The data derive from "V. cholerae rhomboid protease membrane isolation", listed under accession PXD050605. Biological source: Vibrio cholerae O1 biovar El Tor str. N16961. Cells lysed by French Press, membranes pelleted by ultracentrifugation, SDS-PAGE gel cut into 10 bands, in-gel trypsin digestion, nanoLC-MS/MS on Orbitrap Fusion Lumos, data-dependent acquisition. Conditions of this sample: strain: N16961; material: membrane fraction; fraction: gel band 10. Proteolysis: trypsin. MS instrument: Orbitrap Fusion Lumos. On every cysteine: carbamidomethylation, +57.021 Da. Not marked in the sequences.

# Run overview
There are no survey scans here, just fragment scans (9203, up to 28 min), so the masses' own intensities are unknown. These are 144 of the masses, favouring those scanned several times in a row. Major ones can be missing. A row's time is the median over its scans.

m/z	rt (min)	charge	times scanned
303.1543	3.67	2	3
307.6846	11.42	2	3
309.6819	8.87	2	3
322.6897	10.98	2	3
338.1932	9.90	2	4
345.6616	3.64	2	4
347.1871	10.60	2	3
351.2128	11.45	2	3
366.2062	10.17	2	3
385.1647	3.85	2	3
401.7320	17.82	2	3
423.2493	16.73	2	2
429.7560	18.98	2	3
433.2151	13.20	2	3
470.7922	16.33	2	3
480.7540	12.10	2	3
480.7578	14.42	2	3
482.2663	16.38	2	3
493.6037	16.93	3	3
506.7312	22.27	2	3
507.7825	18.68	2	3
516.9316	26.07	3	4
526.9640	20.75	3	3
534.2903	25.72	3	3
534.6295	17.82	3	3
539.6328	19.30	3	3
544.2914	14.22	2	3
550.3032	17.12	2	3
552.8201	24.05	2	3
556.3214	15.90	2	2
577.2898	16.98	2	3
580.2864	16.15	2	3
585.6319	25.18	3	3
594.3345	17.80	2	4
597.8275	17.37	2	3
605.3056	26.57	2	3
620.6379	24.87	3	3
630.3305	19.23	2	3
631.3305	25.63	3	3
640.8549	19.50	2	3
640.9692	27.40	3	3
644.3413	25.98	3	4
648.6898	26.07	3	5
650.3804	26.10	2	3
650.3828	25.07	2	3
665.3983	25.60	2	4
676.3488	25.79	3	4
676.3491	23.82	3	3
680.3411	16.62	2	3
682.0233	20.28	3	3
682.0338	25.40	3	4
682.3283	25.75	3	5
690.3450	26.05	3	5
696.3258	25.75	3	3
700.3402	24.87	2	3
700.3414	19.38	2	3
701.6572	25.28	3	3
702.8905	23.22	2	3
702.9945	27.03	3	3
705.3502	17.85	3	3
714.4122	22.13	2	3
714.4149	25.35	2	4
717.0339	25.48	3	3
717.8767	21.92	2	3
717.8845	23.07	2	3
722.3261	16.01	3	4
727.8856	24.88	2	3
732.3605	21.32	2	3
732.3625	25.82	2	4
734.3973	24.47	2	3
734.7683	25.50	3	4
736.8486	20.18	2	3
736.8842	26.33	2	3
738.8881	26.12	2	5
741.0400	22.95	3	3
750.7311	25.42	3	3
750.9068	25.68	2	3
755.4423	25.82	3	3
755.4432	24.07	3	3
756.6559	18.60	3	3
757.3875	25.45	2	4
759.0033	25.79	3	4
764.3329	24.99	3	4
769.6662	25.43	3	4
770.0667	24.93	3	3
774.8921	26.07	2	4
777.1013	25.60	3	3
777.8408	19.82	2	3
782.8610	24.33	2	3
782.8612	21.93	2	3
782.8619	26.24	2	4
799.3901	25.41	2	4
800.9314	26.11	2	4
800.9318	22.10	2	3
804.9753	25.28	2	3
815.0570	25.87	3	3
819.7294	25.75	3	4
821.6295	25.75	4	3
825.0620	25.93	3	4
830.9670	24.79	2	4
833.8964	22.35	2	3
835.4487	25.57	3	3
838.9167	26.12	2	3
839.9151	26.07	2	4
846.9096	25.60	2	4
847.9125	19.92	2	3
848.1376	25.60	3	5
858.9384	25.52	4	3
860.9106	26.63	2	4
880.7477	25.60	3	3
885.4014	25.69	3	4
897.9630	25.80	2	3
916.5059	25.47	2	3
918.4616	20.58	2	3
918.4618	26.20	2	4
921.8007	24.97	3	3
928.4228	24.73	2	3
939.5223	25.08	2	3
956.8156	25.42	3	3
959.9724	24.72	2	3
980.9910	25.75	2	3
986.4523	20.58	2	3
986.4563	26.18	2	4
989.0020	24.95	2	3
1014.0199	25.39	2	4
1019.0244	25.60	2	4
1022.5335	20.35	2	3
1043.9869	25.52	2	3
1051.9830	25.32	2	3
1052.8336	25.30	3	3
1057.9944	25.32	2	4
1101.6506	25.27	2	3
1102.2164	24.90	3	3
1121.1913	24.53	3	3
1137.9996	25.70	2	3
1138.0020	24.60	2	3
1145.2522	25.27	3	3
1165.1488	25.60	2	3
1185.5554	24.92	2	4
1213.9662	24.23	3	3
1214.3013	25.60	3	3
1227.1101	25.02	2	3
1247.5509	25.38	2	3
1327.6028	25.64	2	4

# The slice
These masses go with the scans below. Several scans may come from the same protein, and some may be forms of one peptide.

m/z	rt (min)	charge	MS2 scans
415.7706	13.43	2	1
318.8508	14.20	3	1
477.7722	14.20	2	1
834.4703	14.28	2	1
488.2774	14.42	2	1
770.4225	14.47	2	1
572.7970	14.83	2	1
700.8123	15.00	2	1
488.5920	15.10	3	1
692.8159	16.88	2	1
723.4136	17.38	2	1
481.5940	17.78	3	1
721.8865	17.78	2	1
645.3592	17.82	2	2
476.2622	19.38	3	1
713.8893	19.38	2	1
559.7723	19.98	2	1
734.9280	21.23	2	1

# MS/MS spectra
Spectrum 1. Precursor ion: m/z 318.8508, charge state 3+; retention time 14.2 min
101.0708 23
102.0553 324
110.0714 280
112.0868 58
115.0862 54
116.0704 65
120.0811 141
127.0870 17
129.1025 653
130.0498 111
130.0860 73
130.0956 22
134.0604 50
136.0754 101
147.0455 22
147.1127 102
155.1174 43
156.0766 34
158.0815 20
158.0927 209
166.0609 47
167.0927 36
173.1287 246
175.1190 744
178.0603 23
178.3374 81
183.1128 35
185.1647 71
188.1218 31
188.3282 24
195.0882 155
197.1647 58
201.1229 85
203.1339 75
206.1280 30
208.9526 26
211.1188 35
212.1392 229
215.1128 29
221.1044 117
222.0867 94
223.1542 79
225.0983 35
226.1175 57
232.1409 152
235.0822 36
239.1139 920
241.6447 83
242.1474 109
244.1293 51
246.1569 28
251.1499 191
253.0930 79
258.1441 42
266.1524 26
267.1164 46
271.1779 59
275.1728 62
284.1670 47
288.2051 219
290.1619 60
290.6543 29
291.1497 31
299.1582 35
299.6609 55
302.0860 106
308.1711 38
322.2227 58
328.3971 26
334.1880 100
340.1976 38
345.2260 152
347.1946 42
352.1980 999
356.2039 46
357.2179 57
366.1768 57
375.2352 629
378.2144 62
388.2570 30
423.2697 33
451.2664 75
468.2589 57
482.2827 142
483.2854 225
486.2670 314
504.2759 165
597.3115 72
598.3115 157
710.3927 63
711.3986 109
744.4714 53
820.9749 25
Explained peaks:
175.1190  y1
288.2051  y2
375.2352  y3
188.1218  y3(2+)
504.2759  y4
239.1139  b2
352.1980  b3
451.2664  b4
158.0927  y1-17
271.1779  y2-17
486.2670  y4-18
244.1293  y4-17(2+)
221.1044  b2-18
334.1880  b3-18
211.1188  a2
423.2697  a4
173.1287  int(SI-28)
183.1128  int(SI-18)
201.1229  int(SI)
223.1542  int(HL-28)
251.1499  int(HL)
102.0553  imm. E
110.0714  imm. H
112.0868  imm. R-17
Sequence: THLVESIR
Posterior probability: 0.99
Protein: CDP-diacylglycerol--serine O-phosphatidyltransferase (VC_0315, Q9KV43)
Probable co-eluting peptide: LKLDHLGR, 3+, precursor 317.86. Ions: y2 232.1409, y3 345.2260, y4 482.2827, y5 597.3115, y6 710.3927

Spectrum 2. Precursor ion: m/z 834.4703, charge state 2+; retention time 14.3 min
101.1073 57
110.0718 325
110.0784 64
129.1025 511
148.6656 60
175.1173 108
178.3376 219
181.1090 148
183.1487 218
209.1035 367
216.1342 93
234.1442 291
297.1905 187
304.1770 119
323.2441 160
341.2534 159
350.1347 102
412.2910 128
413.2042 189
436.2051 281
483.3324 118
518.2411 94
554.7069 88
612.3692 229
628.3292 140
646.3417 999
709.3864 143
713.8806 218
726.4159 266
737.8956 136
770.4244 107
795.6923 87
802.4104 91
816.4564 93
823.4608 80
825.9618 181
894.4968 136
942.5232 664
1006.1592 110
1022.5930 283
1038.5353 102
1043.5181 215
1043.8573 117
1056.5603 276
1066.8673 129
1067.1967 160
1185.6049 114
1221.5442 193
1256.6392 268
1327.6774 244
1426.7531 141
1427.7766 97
Explained peaks:
234.1442  y2
436.2051  y4
646.3417  y6
942.5232  y9
1056.5603  y10
1185.6049  y11
1256.6392  y12
1327.6774  y13
1426.7531  y14
713.8806  y14(2+)
770.4244  y15(2+)
341.2534  b3
412.2910  b4
483.3324  b5
612.3692  b6
726.4159  b7
823.4608  b8
894.4968  b9
1022.5930  b10
129.1025  y1-18
216.1342  y2-18
628.3292  y6-18
323.2441  b3-18
709.3864  b7-17
101.1073  a1
825.9618  p-17(2+)
297.1905  int(PAK)
413.2042  int(PLSD)
Sequence: KLVAAENPAKPLSDSK
Posterior probability: 0.99
Protein: RNA polymerase sigma-54 factor (VC_2529, Q9KP49)

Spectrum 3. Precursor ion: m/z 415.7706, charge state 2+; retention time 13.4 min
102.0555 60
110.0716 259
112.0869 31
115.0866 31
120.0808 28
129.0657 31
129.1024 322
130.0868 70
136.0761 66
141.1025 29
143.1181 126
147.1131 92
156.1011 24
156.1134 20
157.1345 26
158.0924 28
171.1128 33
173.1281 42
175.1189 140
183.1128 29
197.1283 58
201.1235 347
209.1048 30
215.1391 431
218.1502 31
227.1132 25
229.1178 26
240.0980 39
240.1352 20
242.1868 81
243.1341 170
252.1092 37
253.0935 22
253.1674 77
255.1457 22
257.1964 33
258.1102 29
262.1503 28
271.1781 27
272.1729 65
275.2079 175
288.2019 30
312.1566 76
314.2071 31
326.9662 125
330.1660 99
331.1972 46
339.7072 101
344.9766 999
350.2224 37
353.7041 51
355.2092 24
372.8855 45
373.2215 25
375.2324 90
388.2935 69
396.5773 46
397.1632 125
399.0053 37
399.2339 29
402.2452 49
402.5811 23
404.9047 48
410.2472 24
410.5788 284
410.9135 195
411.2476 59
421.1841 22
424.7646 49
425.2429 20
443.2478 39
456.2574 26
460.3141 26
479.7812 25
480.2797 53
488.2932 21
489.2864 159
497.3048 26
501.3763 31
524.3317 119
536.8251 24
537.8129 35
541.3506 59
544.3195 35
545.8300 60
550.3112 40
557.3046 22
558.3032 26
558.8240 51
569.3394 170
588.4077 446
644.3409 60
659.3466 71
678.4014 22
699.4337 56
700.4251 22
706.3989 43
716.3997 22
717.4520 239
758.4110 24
Explained peaks:
147.1131  y1
275.2079  y2
388.2935  y3
501.3763  y4
588.4077  y5
717.4520  y6
243.1341  b2
330.1660  b3
443.2478  b4
129.1024  y1-18
130.0868  y1-17
257.1964  y2-18
699.4337  y6-18
700.4251  y6-17
350.2224  y6-18(2+)
312.1566  b3-18
425.2429  b4-18
215.1391  a2
314.2071  int(SLI)
102.0555  imm. E
Sequence: LESLIKK
Posterior probability: 0.95
Protein: Lipopolysaccharide/O-antigen transport protein (VC_0247, Q9KVA2)

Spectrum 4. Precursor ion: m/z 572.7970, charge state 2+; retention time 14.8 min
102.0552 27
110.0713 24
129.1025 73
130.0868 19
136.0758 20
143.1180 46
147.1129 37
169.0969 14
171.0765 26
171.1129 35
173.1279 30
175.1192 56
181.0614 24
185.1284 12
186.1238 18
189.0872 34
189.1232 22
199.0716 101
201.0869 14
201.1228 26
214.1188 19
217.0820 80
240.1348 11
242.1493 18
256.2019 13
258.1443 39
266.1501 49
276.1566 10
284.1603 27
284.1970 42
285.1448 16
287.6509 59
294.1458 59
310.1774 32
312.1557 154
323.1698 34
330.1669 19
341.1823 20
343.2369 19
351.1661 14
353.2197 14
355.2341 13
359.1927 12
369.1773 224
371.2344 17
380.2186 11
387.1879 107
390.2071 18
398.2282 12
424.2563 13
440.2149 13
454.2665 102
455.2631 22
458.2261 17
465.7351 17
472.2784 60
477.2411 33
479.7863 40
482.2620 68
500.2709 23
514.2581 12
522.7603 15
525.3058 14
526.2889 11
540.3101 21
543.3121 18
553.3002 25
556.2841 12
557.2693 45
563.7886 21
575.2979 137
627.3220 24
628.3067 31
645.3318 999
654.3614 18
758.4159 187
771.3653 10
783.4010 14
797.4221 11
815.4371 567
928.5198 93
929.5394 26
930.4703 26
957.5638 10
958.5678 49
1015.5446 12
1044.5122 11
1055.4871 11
Explained peaks:
175.1192  y1
390.2071  y3
477.2411  y4
287.6509  y5(2+)
645.3318  y6
323.1698  y6(2+)
758.4159  y7
815.4371  y8
928.5198  y9
1015.5446  y10
217.0820  b2
330.1669  b3
387.1879  b4
500.2709  b5
556.2841  y5-18
557.2693  y5-17
627.3220  y6-18
628.3067  y6-17
797.4221  y8-18
199.0716  b2-18
312.1557  b3-18
369.1773  b4-18
482.2620  b5-18
553.3002  b6-18
102.0552  a1
189.0872  a2
359.1927  a4
472.2784  a5
143.1180  int(LG-28)
169.0969  int(AP)
171.1129  int(LG)
173.1279  int(SL-28)
185.1284  int(IA)
201.1228  int(SL)
240.1348  int(SLG-18)
242.1493  int(GIA)
258.1443  int(SLG)
284.1970  int(LGI)
355.2341  int(LGIA)
Sequence: ESLGIAPSSQR
Posterior probability: 0.90
Protein: RNA polymerase sigma-54 factor (VC_2529, Q9KP49)

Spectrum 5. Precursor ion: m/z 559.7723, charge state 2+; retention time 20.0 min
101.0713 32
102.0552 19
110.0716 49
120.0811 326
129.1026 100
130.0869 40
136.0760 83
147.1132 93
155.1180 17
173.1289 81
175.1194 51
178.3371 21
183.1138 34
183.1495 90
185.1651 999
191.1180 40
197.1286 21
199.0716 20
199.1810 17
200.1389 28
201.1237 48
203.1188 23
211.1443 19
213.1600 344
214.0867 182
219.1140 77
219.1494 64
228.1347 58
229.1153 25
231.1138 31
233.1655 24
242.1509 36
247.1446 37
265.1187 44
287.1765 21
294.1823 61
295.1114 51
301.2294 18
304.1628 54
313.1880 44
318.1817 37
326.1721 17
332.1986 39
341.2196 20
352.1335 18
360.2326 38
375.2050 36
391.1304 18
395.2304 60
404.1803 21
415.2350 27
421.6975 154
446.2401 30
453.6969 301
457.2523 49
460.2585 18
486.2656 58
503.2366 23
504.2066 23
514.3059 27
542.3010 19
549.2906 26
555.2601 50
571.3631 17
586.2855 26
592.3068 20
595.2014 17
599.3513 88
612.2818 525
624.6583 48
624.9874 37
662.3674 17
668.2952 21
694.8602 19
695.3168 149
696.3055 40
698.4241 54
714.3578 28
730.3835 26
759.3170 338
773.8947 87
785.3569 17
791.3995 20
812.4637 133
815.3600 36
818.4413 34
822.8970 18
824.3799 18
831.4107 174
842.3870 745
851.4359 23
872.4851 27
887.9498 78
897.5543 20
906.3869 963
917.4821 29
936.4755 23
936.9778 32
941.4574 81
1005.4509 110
Explained peaks:
147.1132  y1
294.1823  y2
395.2304  y3
555.2601  y4
612.2818  y5
759.3170  y6
906.3869  y7
453.6969  y7(2+)
1005.4509  y8
503.2366  y8(2+)
213.1600  b2
360.2326  b3
129.1026  y1-18
130.0869  y1-17
695.3168  y6-64
842.3870  y7-64
421.6975  y7-64(2+)
941.4574  y8-64
185.1651  a2
219.1494  int(VF-28)
247.1446  int(VF)
295.1114  int(FM[Oxidation])
352.1335  int(FM[Oxidation]G)
120.0811  imm. F
Sequence: LVFM[Oxidation]GCTFK
Posterior probability: 0.99
Protein: Lipopolysaccharide/O-antigen transport protein (VC_0247, Q9KVA2)
Probable co-eluting peptide: TRVELVNLPIDSAGRPNIHQEPQGR, 5+, precursor 560.10. Ions: y1 175.1194, y4 457.2523, b4 486.2656, b5 599.3513, b6 698.4241, y6 714.3578, b7 812.4637

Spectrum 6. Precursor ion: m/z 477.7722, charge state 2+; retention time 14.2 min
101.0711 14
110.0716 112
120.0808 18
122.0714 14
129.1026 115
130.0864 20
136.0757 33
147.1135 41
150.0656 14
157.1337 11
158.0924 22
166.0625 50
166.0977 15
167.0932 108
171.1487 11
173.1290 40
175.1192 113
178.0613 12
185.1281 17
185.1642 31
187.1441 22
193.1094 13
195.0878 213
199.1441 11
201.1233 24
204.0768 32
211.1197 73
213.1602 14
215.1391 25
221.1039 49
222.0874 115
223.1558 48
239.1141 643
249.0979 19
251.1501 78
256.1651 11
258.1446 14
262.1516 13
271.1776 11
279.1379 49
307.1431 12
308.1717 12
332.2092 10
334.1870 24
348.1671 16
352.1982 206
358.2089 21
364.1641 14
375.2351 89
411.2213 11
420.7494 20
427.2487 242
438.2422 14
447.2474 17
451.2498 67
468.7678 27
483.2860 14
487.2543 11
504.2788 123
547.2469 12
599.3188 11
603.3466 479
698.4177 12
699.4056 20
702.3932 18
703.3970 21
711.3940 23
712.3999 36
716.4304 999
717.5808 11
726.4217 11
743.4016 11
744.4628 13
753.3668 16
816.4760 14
Same neutral mass as scan 1, in a different charge state and at about the same time. The peaks in common include scan 1's b2, b3, y1, y3 and y4.
Explained peaks:
175.1192  y1
375.2351  y3
504.2788  y4
603.3466  y5
716.4304  y6
427.2487  y7(2+)
239.1141  b2
352.1982  b3
158.0924  y1-17
271.1776  y2-17
358.2089  y3-17
487.2543  y4-17
698.4177  y6-18
699.4056  y6-17
221.1039  b2-18
334.1870  b3-18
211.1197  a2
468.7678  p-18(2+)
173.1290  int(SI-28)
185.1642  int(LV-28)
201.1233  int(SI)
213.1602  int(LV)
223.1558  int(HL-28)
251.1501  int(HL)
110.0716  imm. H
Sequence: THLVESIR
Posterior probability: 0.99
Protein: CDP-diacylglycerol--serine O-phosphatidyltransferase (VC_0315, Q9KV43)

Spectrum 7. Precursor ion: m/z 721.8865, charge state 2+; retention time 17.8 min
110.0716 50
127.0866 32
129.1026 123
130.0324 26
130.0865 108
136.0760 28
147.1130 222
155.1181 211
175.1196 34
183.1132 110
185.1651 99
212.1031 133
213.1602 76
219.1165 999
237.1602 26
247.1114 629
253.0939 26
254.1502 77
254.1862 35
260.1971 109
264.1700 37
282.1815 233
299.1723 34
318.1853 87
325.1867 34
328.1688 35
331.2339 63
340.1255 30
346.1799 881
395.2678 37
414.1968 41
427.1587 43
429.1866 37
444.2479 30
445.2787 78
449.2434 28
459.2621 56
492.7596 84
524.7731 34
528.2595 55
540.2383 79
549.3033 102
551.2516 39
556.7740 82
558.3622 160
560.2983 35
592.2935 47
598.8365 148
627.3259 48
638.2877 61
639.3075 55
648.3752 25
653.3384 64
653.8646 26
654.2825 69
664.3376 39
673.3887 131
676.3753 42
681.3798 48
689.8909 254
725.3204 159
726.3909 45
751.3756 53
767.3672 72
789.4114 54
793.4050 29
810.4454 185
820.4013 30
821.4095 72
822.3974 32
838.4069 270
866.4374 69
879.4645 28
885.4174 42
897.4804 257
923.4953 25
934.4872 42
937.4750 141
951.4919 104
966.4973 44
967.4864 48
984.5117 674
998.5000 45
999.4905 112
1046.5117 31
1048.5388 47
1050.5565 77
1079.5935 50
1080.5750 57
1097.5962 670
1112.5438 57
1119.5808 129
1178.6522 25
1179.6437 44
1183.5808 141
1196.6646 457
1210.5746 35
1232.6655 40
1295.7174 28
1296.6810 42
Explained peaks:
147.1130  y1
260.1971  y2
331.2339  y3
445.2787  y4
558.3622  y5
673.3887  y6
810.4454  y7
897.4804  y8
449.2434  y8(2+)
984.5117  y9
492.7596  y9(2+)
1097.5962  y10
549.3033  y10(2+)
1196.6646  y11
598.8365  y11(2+)
648.3752  y12(2+)
247.1114  b2
346.1799  b3
459.2621  b4
885.4174  b8
998.5000  b9
1112.5438  b10
556.7740  b10(2+)
1183.5808  b11
592.2935  b11(2+)
129.1026  y1-18
130.0865  y1-17
879.4645  y8-18
966.4973  y9-18
967.4864  y9-17
1079.5935  y10-18
1080.5750  y10-17
1178.6522  y11-18
1179.6437  y11-17
183.1132  b2-64
282.1815  b3-64
328.1688  b3-18
395.2678  b4-64
1048.5388  b10-64
1119.5808  b11-64
1232.6655  b12-64
219.1165  a2
318.1853  a3
689.8909  p-64(2+)
185.1651  int(VL-28)
213.1602  int(VL)
253.0939  int(HD)
299.1723  int(LNA)
340.1255  int(SHD)
414.1968  int(DLNA)
427.1587  int(SSHD)
110.0716  imm. H
Sequence: M[Oxidation]VVLSSHDLNAIK
Posterior probability: 0.99
Protein: Lipopolysaccharide/O-antigen transport protein (VC_0247, Q9KVA2)

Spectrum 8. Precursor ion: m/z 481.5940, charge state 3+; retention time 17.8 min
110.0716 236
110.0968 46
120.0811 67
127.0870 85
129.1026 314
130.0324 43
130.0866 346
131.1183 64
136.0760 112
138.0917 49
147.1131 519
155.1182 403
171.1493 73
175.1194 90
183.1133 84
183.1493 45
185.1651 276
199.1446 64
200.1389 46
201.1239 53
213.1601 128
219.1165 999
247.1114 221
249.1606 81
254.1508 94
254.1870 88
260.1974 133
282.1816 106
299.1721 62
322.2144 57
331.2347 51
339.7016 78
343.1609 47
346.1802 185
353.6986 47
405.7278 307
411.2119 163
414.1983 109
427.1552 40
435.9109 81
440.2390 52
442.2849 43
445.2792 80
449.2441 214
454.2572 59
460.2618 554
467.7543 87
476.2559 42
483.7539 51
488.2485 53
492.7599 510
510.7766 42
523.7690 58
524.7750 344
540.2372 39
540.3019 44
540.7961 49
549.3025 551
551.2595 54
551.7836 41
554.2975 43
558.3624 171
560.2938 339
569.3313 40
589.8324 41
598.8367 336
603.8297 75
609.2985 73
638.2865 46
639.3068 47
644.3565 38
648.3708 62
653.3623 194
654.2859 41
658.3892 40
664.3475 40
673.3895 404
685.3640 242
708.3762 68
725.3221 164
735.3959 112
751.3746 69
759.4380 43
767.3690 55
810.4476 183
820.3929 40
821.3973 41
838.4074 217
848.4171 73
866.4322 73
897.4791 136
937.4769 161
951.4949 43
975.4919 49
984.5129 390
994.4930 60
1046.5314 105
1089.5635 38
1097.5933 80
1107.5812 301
Same neutral mass as scan 7, in a different charge state and at about the same time. Recurring here: scan 7's y8, y8(2+), y9, y9(2+), y10, y10(2+), y11(2+) and y12(2+).
Explained peaks:
147.1131  y1
260.1974  y2
331.2347  y3
445.2792  y4
558.3624  y5
673.3895  y6
810.4476  y7
405.7278  y7(2+)
897.4791  y8
449.2441  y8(2+)
984.5129  y9
492.7599  y9(2+)
1097.5933  y10
549.3025  y10(2+)
598.8367  y11(2+)
648.3708  y12(2+)
247.1114  b2
346.1802  b3
129.1026  y1-18
130.0866  y1-17
440.2390  y8-18(2+)
483.7539  y9-18(2+)
540.3019  y10-18(2+)
589.8324  y11-18(2+)
183.1133  b2-64
282.1816  b3-64
569.3313  b6-64
219.1165  a2
460.2618  p-64(3+)
171.1493  int(VV-28)
185.1651  int(VL-28)
199.1446  int(VV)
201.1239  int(LS)
213.1601  int(VL)
299.1721  int(LNA)
343.1609  int(DLN)
414.1983  int(DLNA)
427.1552  int(SSHD)
110.0716  imm. H
Sequence: M[Oxidation]VVLSSHDLNAIK
Posterior probability: 0.99
Protein: Lipopolysaccharide/O-antigen transport protein (VC_0247, Q9KVA2)

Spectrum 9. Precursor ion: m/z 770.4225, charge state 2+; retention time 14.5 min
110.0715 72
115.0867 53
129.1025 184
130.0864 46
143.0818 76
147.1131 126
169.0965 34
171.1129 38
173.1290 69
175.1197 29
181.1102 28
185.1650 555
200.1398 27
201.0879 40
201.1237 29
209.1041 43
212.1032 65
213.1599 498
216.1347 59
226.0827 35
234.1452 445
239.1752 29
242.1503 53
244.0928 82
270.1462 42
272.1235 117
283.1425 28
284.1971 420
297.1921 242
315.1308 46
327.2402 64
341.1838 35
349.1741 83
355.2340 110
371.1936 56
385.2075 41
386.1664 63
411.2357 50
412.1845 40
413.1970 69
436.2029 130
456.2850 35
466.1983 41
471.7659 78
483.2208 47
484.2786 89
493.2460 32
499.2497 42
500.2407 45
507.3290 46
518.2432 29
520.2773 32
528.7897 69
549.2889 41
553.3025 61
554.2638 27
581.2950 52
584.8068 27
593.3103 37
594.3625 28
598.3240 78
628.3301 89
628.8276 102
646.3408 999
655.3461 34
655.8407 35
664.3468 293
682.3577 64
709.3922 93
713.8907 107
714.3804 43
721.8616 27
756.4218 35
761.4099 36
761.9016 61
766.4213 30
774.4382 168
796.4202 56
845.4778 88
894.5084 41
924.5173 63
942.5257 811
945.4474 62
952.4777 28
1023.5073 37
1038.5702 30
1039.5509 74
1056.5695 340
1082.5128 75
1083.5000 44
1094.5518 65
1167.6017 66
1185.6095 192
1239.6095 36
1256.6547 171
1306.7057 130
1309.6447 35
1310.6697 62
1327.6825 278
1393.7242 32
Compared with scan 2, the neutral mass is about 128.10 Da lighter. Shared peaks include that scan's y4, y6, y9, y10, y11, y12, y13 and y14(2+). Moved by the same mass: scan 2's b3 to 213.1599 (b2 here), b4 to 284.1971 (b3 here), b5 to 355.2340 (b4 here), b6 to 484.2786 (b5 here), b7 to 598.3240 (b6 here).
Explained peaks:
147.1131  y1
234.1452  y2
349.1741  y3
436.2029  y4
549.2889  y5
646.3408  y6
774.4382  y7
845.4778  y8
942.5257  y9
471.7659  y9(2+)
1056.5695  y10
528.7897  y10(2+)
1185.6095  y11
593.3103  y11(2+)
1256.6547  y12
628.8276  y12(2+)
1327.6825  y13
664.3468  y13(2+)
713.8907  y14(2+)
213.1599  b2
284.1971  b3
355.2340  b4
484.2786  b5
598.3240  b6
766.4213  b8
894.5084  b9
1306.7057  b13
1393.7242  b14
129.1025  y1-18
130.0864  y1-17
216.1347  y2-18
628.3301  y6-18
756.4218  y7-18
924.5173  y9-18
1038.5702  y10-18
1039.5509  y10-17
520.2773  y10-17(2+)
1167.6017  y11-18
1239.6095  y12-17
1310.6697  y13-17
655.3461  y13-18(2+)
655.8407  y13-17(2+)
581.2950  b6-17
185.1650  a2
327.2402  a4
456.2850  a5
761.4099  p-18(2+)
761.9016  p-17(2+)
115.0867  int(AA-28)
143.0818  int(AA)
169.0965  int(PA)
171.1129  int(VA)
173.1290  int(LS-28)
200.1398  int(AK)
201.0879  int(AE)
201.1237  int(LS)
212.1032  int(NP)
226.0827  int(EN-18)
242.1503  int(VAA)
244.0928  int(EN)
272.1235  int(AAE)
283.1425  int(NPA)
297.1921  int(PAK)
315.1308  int(AEN)
371.1936  int(VAAE)
386.1664  int(AAEN)
411.2357  int(NPAK)
412.1845  int(AENP)
507.3290  int(PAKPL)
594.3625  int(PAKPLS)
Sequence: LVAAENPAKPLSDSK
Posterior probability: 0.99
Protein: RNA polymerase sigma-54 factor (VC_2529, Q9KP49)

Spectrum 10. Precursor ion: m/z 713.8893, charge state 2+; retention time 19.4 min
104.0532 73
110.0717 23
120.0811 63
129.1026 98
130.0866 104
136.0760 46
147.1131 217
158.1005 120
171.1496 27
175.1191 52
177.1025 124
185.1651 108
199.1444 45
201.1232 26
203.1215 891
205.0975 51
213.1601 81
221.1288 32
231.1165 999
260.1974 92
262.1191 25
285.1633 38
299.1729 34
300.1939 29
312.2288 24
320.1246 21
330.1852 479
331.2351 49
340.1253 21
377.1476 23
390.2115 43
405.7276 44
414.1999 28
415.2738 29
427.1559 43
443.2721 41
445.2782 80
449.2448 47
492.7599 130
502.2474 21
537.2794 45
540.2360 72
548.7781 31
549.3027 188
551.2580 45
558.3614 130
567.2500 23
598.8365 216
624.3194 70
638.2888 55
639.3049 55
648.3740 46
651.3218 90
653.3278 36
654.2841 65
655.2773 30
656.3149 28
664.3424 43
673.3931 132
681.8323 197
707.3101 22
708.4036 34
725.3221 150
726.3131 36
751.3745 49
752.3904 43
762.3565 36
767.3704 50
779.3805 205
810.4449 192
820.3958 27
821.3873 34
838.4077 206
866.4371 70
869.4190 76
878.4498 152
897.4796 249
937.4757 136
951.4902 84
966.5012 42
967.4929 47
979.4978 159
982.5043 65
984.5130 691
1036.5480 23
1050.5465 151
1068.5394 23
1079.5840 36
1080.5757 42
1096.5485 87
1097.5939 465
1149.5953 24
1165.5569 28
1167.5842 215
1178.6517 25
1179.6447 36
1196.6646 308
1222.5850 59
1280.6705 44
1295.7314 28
Relative to scan 7, the neutral mass is about 15.99 Da lighter. The peaks in common include that scan's y8(2+), y9, y9(2+), y10, y10(2+), y11, y11(2+) and y12(2+). Shifted by that mass: scan 7's b2 to 231.1165, b3 to 330.1852, b4 to 443.2721, b8 to 869.4190, b9 to 982.5043.
Explained peaks:
147.1131  y1
260.1974  y2
331.2351  y3
445.2782  y4
558.3614  y5
673.3931  y6
810.4449  y7
405.7276  y7(2+)
897.4796  y8
449.2448  y8(2+)
984.5130  y9
492.7599  y9(2+)
1097.5939  y10
549.3027  y10(2+)
1196.6646  y11
598.8365  y11(2+)
1295.7314  y12
648.3740  y12(2+)
231.1165  b2
330.1852  b3
443.2721  b4
869.4190  b8
982.5043  b9
1096.5485  b10
548.7781  b10(2+)
1167.5842  b11
1280.6705  b12
129.1026  y1-18
130.0866  y1-17
966.5012  y9-18
967.4929  y9-17
1079.5840  y10-18
1080.5757  y10-17
1178.6517  y11-18
1179.6447  y11-17
203.1215  a2
415.2738  a4
171.1496  int(VV-28)
185.1651  int(VL-28)
199.1444  int(VV)
201.1232  int(LS)
213.1601  int(VL)
299.1729  int(LNA)
300.1939  int(VLS)
312.2288  int(VVL)
340.1253  int(SHD)
414.1999  int(DLNA)
427.1559  int(SSHD)
104.0532  imm. M
110.0717  imm. H
Sequence: MVVLSSHDLNAIK
Posterior probability: 0.99
Protein: Lipopolysaccharide/O-antigen transport protein (VC_0247, Q9KVA2)

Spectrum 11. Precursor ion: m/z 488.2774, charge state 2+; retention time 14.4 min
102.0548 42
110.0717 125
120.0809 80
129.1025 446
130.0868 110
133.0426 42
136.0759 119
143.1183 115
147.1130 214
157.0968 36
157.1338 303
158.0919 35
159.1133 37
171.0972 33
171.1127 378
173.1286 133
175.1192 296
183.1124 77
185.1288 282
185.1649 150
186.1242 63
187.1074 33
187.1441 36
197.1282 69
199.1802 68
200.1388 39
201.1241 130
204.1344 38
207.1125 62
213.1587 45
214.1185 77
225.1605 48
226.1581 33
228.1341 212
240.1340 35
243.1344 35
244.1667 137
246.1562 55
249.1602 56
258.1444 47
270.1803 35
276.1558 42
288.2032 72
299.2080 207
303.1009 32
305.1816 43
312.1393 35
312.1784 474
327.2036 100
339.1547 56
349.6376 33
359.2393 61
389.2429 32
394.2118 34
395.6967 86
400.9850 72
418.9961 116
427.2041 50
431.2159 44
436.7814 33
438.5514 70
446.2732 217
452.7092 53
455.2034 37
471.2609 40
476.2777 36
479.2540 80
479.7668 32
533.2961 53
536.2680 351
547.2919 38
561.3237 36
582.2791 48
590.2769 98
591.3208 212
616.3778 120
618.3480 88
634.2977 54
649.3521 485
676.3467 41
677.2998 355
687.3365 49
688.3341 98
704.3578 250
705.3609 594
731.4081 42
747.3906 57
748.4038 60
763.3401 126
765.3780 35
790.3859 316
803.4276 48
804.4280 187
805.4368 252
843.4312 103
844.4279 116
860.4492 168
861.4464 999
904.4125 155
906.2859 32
Explained peaks:
147.1130  y1
305.1816  y3
536.2680  y6
649.3521  y7
805.4368  y9
171.1127  b2
228.1341  b3
327.2036  b4
129.1025  y1-18
130.0868  y1-17
201.1241  y2-17
143.1183  a2
200.1388  a3
299.2080  a4
479.7668  p-17(2+)
214.1185  int(GGV)
240.1340  int(LGS-18)
258.1444  int(LGS)
270.1803  int(GVL)
Sequence: IGGVLGSSSAK
Posterior probability: 0.99
Protein: Lipopolysaccharide/O-antigen transport protein (VC_0247, Q9KVA2)

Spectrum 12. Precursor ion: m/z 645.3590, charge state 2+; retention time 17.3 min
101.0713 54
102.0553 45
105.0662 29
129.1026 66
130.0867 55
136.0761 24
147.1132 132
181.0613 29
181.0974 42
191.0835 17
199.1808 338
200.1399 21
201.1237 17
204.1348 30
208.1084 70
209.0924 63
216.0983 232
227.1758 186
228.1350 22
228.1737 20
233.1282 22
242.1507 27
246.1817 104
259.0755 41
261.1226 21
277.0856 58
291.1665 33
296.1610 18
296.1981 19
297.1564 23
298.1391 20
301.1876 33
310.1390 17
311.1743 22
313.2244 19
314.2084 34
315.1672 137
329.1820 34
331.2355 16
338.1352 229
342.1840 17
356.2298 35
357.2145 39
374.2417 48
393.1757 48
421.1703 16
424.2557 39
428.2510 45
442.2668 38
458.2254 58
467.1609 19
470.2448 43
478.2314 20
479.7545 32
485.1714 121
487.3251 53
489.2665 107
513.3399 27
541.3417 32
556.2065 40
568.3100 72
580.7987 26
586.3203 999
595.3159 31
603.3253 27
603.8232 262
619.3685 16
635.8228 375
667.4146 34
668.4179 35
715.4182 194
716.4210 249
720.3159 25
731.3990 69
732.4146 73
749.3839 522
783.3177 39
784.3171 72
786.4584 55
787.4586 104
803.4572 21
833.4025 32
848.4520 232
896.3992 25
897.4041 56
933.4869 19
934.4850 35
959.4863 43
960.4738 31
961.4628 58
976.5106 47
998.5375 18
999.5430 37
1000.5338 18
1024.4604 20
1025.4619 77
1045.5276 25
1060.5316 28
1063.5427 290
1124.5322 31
Explained peaks:
147.1132  y1
204.1348  y2
291.1665  y3
489.2665  y5
586.3203  y6
749.3839  y7
848.4520  y8
976.5106  y9
1063.5427  y10
227.1758  b2
314.2084  b3
442.2668  b4
999.5430  b9
129.1026  y1-18
130.0867  y1-17
568.3100  y6-18
959.4863  y9-17
479.7545  y9-18(2+)
1045.5276  y10-18
296.1981  b3-18
424.2557  b4-18
199.1808  a2
200.1399  int(QV-28)
201.1237  int(LS)
216.0983  int(SQ)
228.1350  int(QV)
233.1282  int(YP-28)
261.1226  int(YP)
296.1610  int(PPT)
297.1564  int(SQV-18)
311.1743  int(LSQ-18)
315.1672  int(SQV)
329.1820  int(LSQ)
428.2510  int(LSQV)
478.2314  int(SQVY)
101.0713  imm. Q
136.0761  imm. Y
Sequence: LLSQVYPPTSGK
Posterior probability: 0.99
Protein: Lipopolysaccharide/O-antigen transport protein (VC_0247, Q9KVA2)
Probable co-eluting peptide: QPEM[Oxidation]APMLQVK, 2+, precursor 644.33. Ions: y2 246.1817, y3 374.2417, y4 487.3251, y6 715.4182, y7 786.4584, y8 933.4869

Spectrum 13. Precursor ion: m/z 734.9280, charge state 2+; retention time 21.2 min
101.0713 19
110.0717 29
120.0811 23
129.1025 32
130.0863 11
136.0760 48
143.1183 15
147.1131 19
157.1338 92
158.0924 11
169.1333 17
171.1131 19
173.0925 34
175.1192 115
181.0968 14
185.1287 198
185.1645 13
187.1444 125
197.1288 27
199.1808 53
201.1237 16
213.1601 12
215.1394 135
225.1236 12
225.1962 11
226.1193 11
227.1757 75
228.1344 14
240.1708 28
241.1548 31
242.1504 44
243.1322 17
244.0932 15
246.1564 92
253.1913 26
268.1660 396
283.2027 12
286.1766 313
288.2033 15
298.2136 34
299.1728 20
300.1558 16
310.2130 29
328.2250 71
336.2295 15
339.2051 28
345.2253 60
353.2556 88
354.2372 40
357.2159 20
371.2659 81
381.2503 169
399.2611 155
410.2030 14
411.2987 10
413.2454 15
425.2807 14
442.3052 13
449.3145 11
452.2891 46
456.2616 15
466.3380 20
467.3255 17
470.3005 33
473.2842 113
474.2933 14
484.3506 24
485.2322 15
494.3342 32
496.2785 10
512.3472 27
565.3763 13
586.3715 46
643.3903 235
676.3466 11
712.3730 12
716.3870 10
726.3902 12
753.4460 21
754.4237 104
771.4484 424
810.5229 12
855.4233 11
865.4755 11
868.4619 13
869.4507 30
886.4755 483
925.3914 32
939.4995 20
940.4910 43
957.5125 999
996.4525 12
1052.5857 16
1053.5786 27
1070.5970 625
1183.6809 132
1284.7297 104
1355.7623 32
Explained peaks:
175.1192  y1
246.1564  y2
345.2253  y3
473.2842  y4
586.3715  y5
643.3903  y6
771.4484  y7
886.4755  y8
957.5125  y9
1070.5970  y10
1183.6809  y11
1284.7297  y12
1355.7623  y13
185.1287  b2
286.1766  b3
399.2611  b4
512.3472  b5
158.0924  y1-17
456.2616  y4-17
754.4237  y7-17
868.4619  y8-18
869.4507  y8-17
939.4995  y9-18
940.4910  y9-17
1052.5857  y10-18
1053.5786  y10-17
268.1660  b3-18
381.2503  b4-18
494.3342  b5-18
565.3763  b6-18
865.4755  b9-18
157.1338  a2
371.2659  a4
484.3506  a5
143.1183  int(GI-28)
171.1131  int(GI)
173.0925  int(AT)
187.1444  int(TL-28)
197.1288  int(TL-18)
199.1808  int(LL-28)
215.1394  int(TL)
227.1757  int(LL)
228.1344  int(QV)
242.1504  int(IQ)
244.0932  int(DQ)
298.2136  int(LLA)
299.1728  int(QGI)
300.1558  int(LAD)
310.2130  int(TLL-18)
328.2250  int(TLL)
101.0713  imm. Q
Sequence: IATLLADQGIQVAR
Posterior probability: 0.99
Protein: RNA polymerase sigma-54 factor (VC_2529, Q9KP49)

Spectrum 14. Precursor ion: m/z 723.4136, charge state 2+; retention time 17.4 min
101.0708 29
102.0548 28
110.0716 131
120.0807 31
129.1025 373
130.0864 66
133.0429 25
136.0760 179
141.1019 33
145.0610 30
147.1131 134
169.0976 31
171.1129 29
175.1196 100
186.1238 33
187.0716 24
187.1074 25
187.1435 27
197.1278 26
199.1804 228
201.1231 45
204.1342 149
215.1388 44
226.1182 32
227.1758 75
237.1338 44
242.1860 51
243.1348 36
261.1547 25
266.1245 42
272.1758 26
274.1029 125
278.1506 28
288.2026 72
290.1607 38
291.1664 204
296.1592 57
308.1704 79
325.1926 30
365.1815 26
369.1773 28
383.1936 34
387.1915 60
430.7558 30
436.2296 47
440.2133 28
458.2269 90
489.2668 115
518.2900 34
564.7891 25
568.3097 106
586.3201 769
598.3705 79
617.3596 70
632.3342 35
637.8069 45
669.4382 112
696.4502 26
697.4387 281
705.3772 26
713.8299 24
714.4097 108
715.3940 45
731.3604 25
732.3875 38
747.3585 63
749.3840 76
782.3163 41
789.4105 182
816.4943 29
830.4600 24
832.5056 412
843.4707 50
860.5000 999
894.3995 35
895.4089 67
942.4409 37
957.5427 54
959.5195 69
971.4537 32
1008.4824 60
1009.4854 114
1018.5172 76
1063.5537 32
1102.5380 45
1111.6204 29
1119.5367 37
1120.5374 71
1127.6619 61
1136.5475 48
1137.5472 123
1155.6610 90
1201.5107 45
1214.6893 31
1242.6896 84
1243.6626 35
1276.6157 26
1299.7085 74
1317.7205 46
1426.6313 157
Relative to scan 12, this peptide measures about 156.11 Da heavier. Recurring here: scan 12's y1, y2, y3, y5, y6, y7 and y10. Shifted by that mass: that scan's b4 to 598.3705 (b5 here), b9 to 1155.6610 (b10 here).
Explained peaks:
147.1131  y1
204.1342  y2
291.1664  y3
489.2668  y5
586.3201  y6
749.3840  y7
1063.5537  y10
598.3705  b5
697.4387  b6
860.5000  b7
430.7558  b7(2+)
957.5427  b8
1155.6610  b10
1242.6896  b11
1299.7085  b12
129.1025  y1-18
130.0864  y1-17
186.1238  y2-18
187.1074  y2-17
568.3097  y6-18
843.4707  b7-17
669.4382  a6
832.5056  a7
1127.6619  a10
1214.6893  a11
714.4097  p-18(2+)
145.0610  int(SG)
199.1804  int(LL-28)
201.1231  int(LS)
227.1758  int(LL)
278.1506  int(PPT-18)
296.1592  int(PPT)
383.1936  int(PPTS)
440.2133  int(PPTSG)
101.0708  imm. Q
136.0760  imm. Y
Sequence: RLLSQVYPPTSGK
Posterior probability: 0.90
Protein: Lipopolysaccharide/O-antigen transport protein (VC_0247, Q9KVA2)

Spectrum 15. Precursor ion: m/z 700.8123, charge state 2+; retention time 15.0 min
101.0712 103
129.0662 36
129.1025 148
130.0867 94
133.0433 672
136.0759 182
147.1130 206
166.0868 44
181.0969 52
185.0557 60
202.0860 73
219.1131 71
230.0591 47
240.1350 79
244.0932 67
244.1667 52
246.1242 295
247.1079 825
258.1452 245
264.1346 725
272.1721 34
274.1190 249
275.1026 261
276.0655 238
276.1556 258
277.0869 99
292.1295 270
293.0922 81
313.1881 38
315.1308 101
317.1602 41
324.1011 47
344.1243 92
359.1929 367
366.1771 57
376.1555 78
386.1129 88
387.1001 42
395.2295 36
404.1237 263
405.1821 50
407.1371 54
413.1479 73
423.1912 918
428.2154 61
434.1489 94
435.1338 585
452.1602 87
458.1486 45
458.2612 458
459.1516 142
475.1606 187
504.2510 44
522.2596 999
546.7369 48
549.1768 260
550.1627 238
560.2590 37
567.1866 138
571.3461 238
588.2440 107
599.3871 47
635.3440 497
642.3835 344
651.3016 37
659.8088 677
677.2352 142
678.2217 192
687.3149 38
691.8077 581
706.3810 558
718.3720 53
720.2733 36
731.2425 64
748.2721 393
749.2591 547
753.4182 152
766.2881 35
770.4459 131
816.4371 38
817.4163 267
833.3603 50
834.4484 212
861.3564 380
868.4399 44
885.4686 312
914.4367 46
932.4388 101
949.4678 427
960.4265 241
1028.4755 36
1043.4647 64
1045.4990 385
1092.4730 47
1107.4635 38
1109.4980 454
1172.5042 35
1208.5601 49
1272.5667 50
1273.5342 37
Explained peaks:
147.1130  y1
276.1556  y2
423.1912  y3
522.2596  y4
635.3440  y5
706.3810  y6
949.4678  y8
1109.4980  y9
1272.5667  y10
292.1295  b2
452.1602  b3
567.1866  b4
766.2881  b6
129.1025  y1-18
130.0867  y1-17
258.1452  y2-18
359.1929  y3-64
405.1821  y3-18
458.2612  y4-64
504.2510  y4-18
571.3461  y5-64
642.3835  y6-64
770.4459  y7-64
816.4371  y7-18
817.4163  y7-17
885.4686  y8-64
932.4388  y8-17
1045.4990  y9-64
1092.4730  y9-17
546.7369  y9-17(2+)
1208.5601  y10-64
274.1190  b2-18
275.1026  b2-17
434.1489  b3-18
435.1338  b3-17
549.1768  b4-18
550.1627  b4-17
677.2352  b5-18
678.2217  b5-17
748.2721  b6-18
749.2591  b6-17
861.3564  b7-18
960.4265  b8-18
1107.4635  b9-18
101.0712  a1
264.1346  a2
691.8077  p-18(2+)
244.0932  int(DQ)
276.0655  int(CD)
277.0869  int(M[Oxidation]E)
313.1881  int(QAI)
315.1308  int(DQA)
324.1011  int(YC)
376.1555  int(VM[Oxidation]E)
404.1237  int(CDQ)
428.2154  int(DQAI)
475.1606  int(CDQA)
133.0433  imm. C(cam)
136.0759  imm. Y
Sequence: QYCDQAIVM[Oxidation]EK
Posterior probability: 0.99
Protein: Lipopolysaccharide/O-antigen transport protein (VC_0247, Q9KVA2)

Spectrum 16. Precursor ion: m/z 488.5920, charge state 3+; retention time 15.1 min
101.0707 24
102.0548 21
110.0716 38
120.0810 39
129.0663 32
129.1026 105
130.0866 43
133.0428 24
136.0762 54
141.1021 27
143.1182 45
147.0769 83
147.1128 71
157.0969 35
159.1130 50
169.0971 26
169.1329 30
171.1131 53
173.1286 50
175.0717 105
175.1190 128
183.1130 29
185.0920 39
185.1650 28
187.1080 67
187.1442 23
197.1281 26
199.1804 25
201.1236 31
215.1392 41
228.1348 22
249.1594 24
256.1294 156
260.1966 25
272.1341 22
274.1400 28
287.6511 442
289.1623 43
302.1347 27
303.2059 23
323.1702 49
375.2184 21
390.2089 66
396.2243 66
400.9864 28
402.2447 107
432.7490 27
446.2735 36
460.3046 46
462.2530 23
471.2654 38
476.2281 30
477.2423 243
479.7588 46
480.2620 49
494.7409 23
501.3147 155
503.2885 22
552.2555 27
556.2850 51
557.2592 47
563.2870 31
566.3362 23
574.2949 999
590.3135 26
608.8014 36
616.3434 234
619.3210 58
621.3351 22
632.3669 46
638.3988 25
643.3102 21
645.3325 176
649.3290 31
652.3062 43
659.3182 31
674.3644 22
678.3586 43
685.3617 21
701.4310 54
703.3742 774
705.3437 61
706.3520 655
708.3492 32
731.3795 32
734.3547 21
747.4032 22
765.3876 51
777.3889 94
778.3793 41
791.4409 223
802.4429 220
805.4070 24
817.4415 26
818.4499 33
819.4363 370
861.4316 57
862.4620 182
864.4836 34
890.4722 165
Relative to scan 4, this peptide measures about 319.17 Da heavier. Shared peaks include that scan's y1, y3, y4, y5(2+), y6 and y6(2+). Shifted by that mass: that scan's b3 to 649.3290 (b5 here), b4 to 706.3520 (b6 here), b5 to 819.4363 (b7 here).
Explained peaks:
175.1190  y1
390.2089  y3
477.2423  y4
574.2949  y5
287.6511  y5(2+)
645.3325  y6
323.1702  y6(2+)
649.3290  b5
706.3520  b6
819.4363  b7
890.4722  b8
556.2850  y5-18
621.3351  a5
678.3586  a6
791.4409  a7
141.1021  int(AP-28)
143.1182  int(LG-28)
157.0969  int(PS-28)
169.0971  int(AP)
171.1131  int(LG)
173.1286  int(SL-28)
183.1130  int(SL-18)
185.0920  int(PS)
201.1236  int(SL)
256.1294  int(APS)
101.0707  imm. Q
102.0548  imm. E
136.0762  imm. Y
Sequence: YRESLGIAPSSQR
Posterior probability: 0.99
Protein: RNA polymerase sigma-54 factor (VC_2529, Q9KP49)
Probable co-eluting peptide: SSVSDVINR, 2+, precursor 488.76. Ions: b2 175.0717, b3 274.1400, y2 289.1623, y3 402.2447, y4 501.3147, y5 616.3434, y6 703.3742, y7 802.4429

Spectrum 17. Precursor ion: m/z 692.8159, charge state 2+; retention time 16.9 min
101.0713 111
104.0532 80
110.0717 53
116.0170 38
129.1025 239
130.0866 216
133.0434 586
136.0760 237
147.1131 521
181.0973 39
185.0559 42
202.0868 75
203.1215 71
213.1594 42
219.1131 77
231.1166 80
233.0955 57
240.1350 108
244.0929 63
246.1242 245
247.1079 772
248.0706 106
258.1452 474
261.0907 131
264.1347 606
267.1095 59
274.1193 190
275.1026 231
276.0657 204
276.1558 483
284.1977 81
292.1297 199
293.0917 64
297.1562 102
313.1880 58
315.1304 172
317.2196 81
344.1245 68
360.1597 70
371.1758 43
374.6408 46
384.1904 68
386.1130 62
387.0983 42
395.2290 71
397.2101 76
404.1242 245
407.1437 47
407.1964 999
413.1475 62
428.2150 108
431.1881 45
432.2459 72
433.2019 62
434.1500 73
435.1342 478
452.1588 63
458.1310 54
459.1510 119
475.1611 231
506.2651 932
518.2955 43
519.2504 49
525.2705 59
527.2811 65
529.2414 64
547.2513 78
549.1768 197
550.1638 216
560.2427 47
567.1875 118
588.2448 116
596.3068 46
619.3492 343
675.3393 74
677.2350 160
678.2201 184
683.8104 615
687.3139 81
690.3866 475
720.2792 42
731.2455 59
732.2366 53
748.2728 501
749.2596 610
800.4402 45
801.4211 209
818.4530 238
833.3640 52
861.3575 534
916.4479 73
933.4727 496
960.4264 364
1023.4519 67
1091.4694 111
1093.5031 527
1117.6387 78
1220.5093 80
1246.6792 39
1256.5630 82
Compared with scan 15, the neutral mass is about 15.99 Da lighter. Shared peaks include that scan's b2, b3, b4, y1 and y2. Shifted by that mass: scan 15's y3 to 407.1964, y4 to 506.2651, y5 to 619.3492, y6 to 690.3866, y8 to 933.4727.
Explained peaks:
147.1131  y1
276.1558  y2
407.1964  y3
506.2651  y4
619.3492  y5
690.3866  y6
818.4530  y7
933.4727  y8
1093.5031  y9
547.2513  y9(2+)
1256.5630  y10
292.1297  b2
452.1588  b3
567.1875  b4
129.1025  y1-18
130.0866  y1-17
258.1452  y2-18
800.4402  y7-18
801.4211  y7-17
916.4479  y8-17
274.1193  b2-18
275.1026  b2-17
434.1500  b3-18
435.1342  b3-17
549.1768  b4-18
550.1638  b4-17
677.2350  b5-18
678.2201  b5-17
748.2728  b6-18
749.2596  b6-17
861.3575  b7-18
960.4264  b8-18
1091.4694  b9-18
1220.5093  b10-18
101.0713  a1
264.1347  a2
683.8104  p-18(2+)
203.1215  int(VM-28)
213.1594  int(IV)
231.1166  int(VM)
233.0955  int(ME-28)
244.0929  int(DQ)
248.0706  int(CD-28)
261.0907  int(ME)
276.0657  int(CD)
284.1977  int(AIV)
313.1880  int(QAI)
315.1304  int(DQA)
360.1597  int(VME)
404.1242  int(CDQ)
428.2150  int(DQAI)
475.1611  int(CDQA)
104.0532  imm. M
133.0434  imm. C(cam)
136.0760  imm. Y
Sequence: QYCDQAIVMEK
Posterior probability: 0.99
Protein: Lipopolysaccharide/O-antigen transport protein (VC_0247, Q9KVA2)

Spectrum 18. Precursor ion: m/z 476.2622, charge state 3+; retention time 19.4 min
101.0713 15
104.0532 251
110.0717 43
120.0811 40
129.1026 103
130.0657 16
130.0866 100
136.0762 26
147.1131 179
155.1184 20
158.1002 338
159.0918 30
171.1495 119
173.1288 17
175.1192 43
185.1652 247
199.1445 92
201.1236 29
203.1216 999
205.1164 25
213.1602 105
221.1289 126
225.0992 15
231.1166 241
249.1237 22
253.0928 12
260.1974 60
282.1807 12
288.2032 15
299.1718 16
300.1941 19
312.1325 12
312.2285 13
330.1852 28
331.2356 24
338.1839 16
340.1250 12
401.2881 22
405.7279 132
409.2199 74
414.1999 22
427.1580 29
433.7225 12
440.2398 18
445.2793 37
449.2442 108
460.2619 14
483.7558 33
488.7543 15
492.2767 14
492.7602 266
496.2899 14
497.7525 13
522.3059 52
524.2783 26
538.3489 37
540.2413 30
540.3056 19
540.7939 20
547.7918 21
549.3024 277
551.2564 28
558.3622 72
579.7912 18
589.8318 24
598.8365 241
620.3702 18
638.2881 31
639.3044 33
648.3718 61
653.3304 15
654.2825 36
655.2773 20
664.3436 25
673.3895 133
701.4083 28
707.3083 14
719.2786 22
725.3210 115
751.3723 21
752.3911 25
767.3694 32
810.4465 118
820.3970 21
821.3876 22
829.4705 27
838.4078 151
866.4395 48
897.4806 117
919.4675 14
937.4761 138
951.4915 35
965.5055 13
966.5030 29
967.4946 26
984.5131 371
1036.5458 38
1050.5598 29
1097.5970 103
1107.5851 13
Same neutral mass as scan 10, at another charge and at about the same time. Recurring here: that scan's y8, y8(2+), y9, y9(2+), y10, y10(2+), y11(2+) and y12(2+).
Explained peaks:
147.1131  y1
260.1974  y2
331.2356  y3
445.2793  y4
558.3622  y5
673.3895  y6
810.4465  y7
405.7279  y7(2+)
897.4806  y8
449.2442  y8(2+)
984.5131  y9
492.7602  y9(2+)
1097.5970  y10
549.3024  y10(2+)
598.8365  y11(2+)
648.3718  y12(2+)
231.1166  b2
330.1852  b3
129.1026  y1-18
130.0866  y1-17
440.2398  y8-18(2+)
966.5030  y9-18
967.4946  y9-17
483.7558  y9-18(2+)
540.7939  y10-17(2+)
589.8318  y11-18(2+)
203.1216  a2
171.1495  int(VV-28)
173.1288  int(LS-28)
185.1652  int(VL-28)
199.1445  int(VV)
201.1236  int(LS)
213.1602  int(VL)
225.0992  int(SH)
253.0928  int(HD)
282.1807  int(VLS-18)
299.1718  int(LNA)
300.1941  int(VLS)
312.1325  int(SSH)
312.2285  int(VVL)
340.1250  int(SHD)
414.1999  int(DLNA)
427.1580  int(SSHD)
104.0532  imm. M
110.0717  imm. H
Sequence: MVVLSSHDLNAIK
Posterior probability: 0.99
Protein: Lipopolysaccharide/O-antigen transport protein (VC_0247, Q9KVA2)

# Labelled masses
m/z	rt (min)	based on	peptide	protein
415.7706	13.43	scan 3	LESLIKK	Lipopolysaccharide/O-antigen transport protein (Q9KVA2)
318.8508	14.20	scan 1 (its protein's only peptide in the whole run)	THLVESIR	CDP-diacylglycerol--serine O-phosphatidyltransferase (Q9KV43) (rests on one peptide)
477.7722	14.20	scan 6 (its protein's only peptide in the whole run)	THLVESIR	CDP-diacylglycerol--serine O-phosphatidyltransferase (Q9KV43) (rests on one peptide)
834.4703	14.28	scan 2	KLVAAENPAKPLSDSK	RNA polymerase sigma-54 factor (Q9KP49)
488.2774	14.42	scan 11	IGGVLGSSSAK	Lipopolysaccharide/O-antigen transport protein (Q9KVA2)
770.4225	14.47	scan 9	LVAAENPAKPLSDSK	RNA polymerase sigma-54 factor (Q9KP49)
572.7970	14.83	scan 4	ESLGIAPSSQR	RNA polymerase sigma-54 factor (Q9KP49)
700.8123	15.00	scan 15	QYCDQAIVM[Oxidation]EK	Lipopolysaccharide/O-antigen transport protein (Q9KVA2)
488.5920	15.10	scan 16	YRESLGIAPSSQR	RNA polymerase sigma-54 factor (Q9KP49)
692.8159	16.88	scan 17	QYCDQAIVMEK	Lipopolysaccharide/O-antigen transport protein (Q9KVA2)
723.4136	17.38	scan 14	RLLSQVYPPTSGK	Lipopolysaccharide/O-antigen transport protein (Q9KVA2)
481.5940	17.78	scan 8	M[Oxidation]VVLSSHDLNAIK	Lipopolysaccharide/O-antigen transport protein (Q9KVA2)
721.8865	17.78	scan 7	M[Oxidation]VVLSSHDLNAIK	Lipopolysaccharide/O-antigen transport protein (Q9KVA2)
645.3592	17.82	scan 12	LLSQVYPPTSGK	Lipopolysaccharide/O-antigen transport protein (Q9KVA2)
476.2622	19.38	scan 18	MVVLSSHDLNAIK	Lipopolysaccharide/O-antigen transport protein (Q9KVA2)
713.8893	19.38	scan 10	MVVLSSHDLNAIK	Lipopolysaccharide/O-antigen transport protein (Q9KVA2)
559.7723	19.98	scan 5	LVFM[Oxidation]GCTFK	Lipopolysaccharide/O-antigen transport protein (Q9KVA2)
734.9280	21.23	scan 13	IATLLADQGIQVAR	RNA polymerase sigma-54 factor (Q9KP49)

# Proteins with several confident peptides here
- Scans 2, 4, 9, 13 and 16: 5 peptides of RNA polymerase sigma-54 factor (VC_2529, Q9KP49). These scans cover residues 436-465 and 471-483 of its 487 residues.
- Scans 3, 5, 7, 8, 10, 11, 12, 14, 15, 17 and 18: 7 peptides of Lipopolysaccharide/O-antigen transport protein (VC_0247, Q9KVA2). These scans cover residues 50-60, 98-110, 141-149, 217-223 and 226-249 of its 271 residues.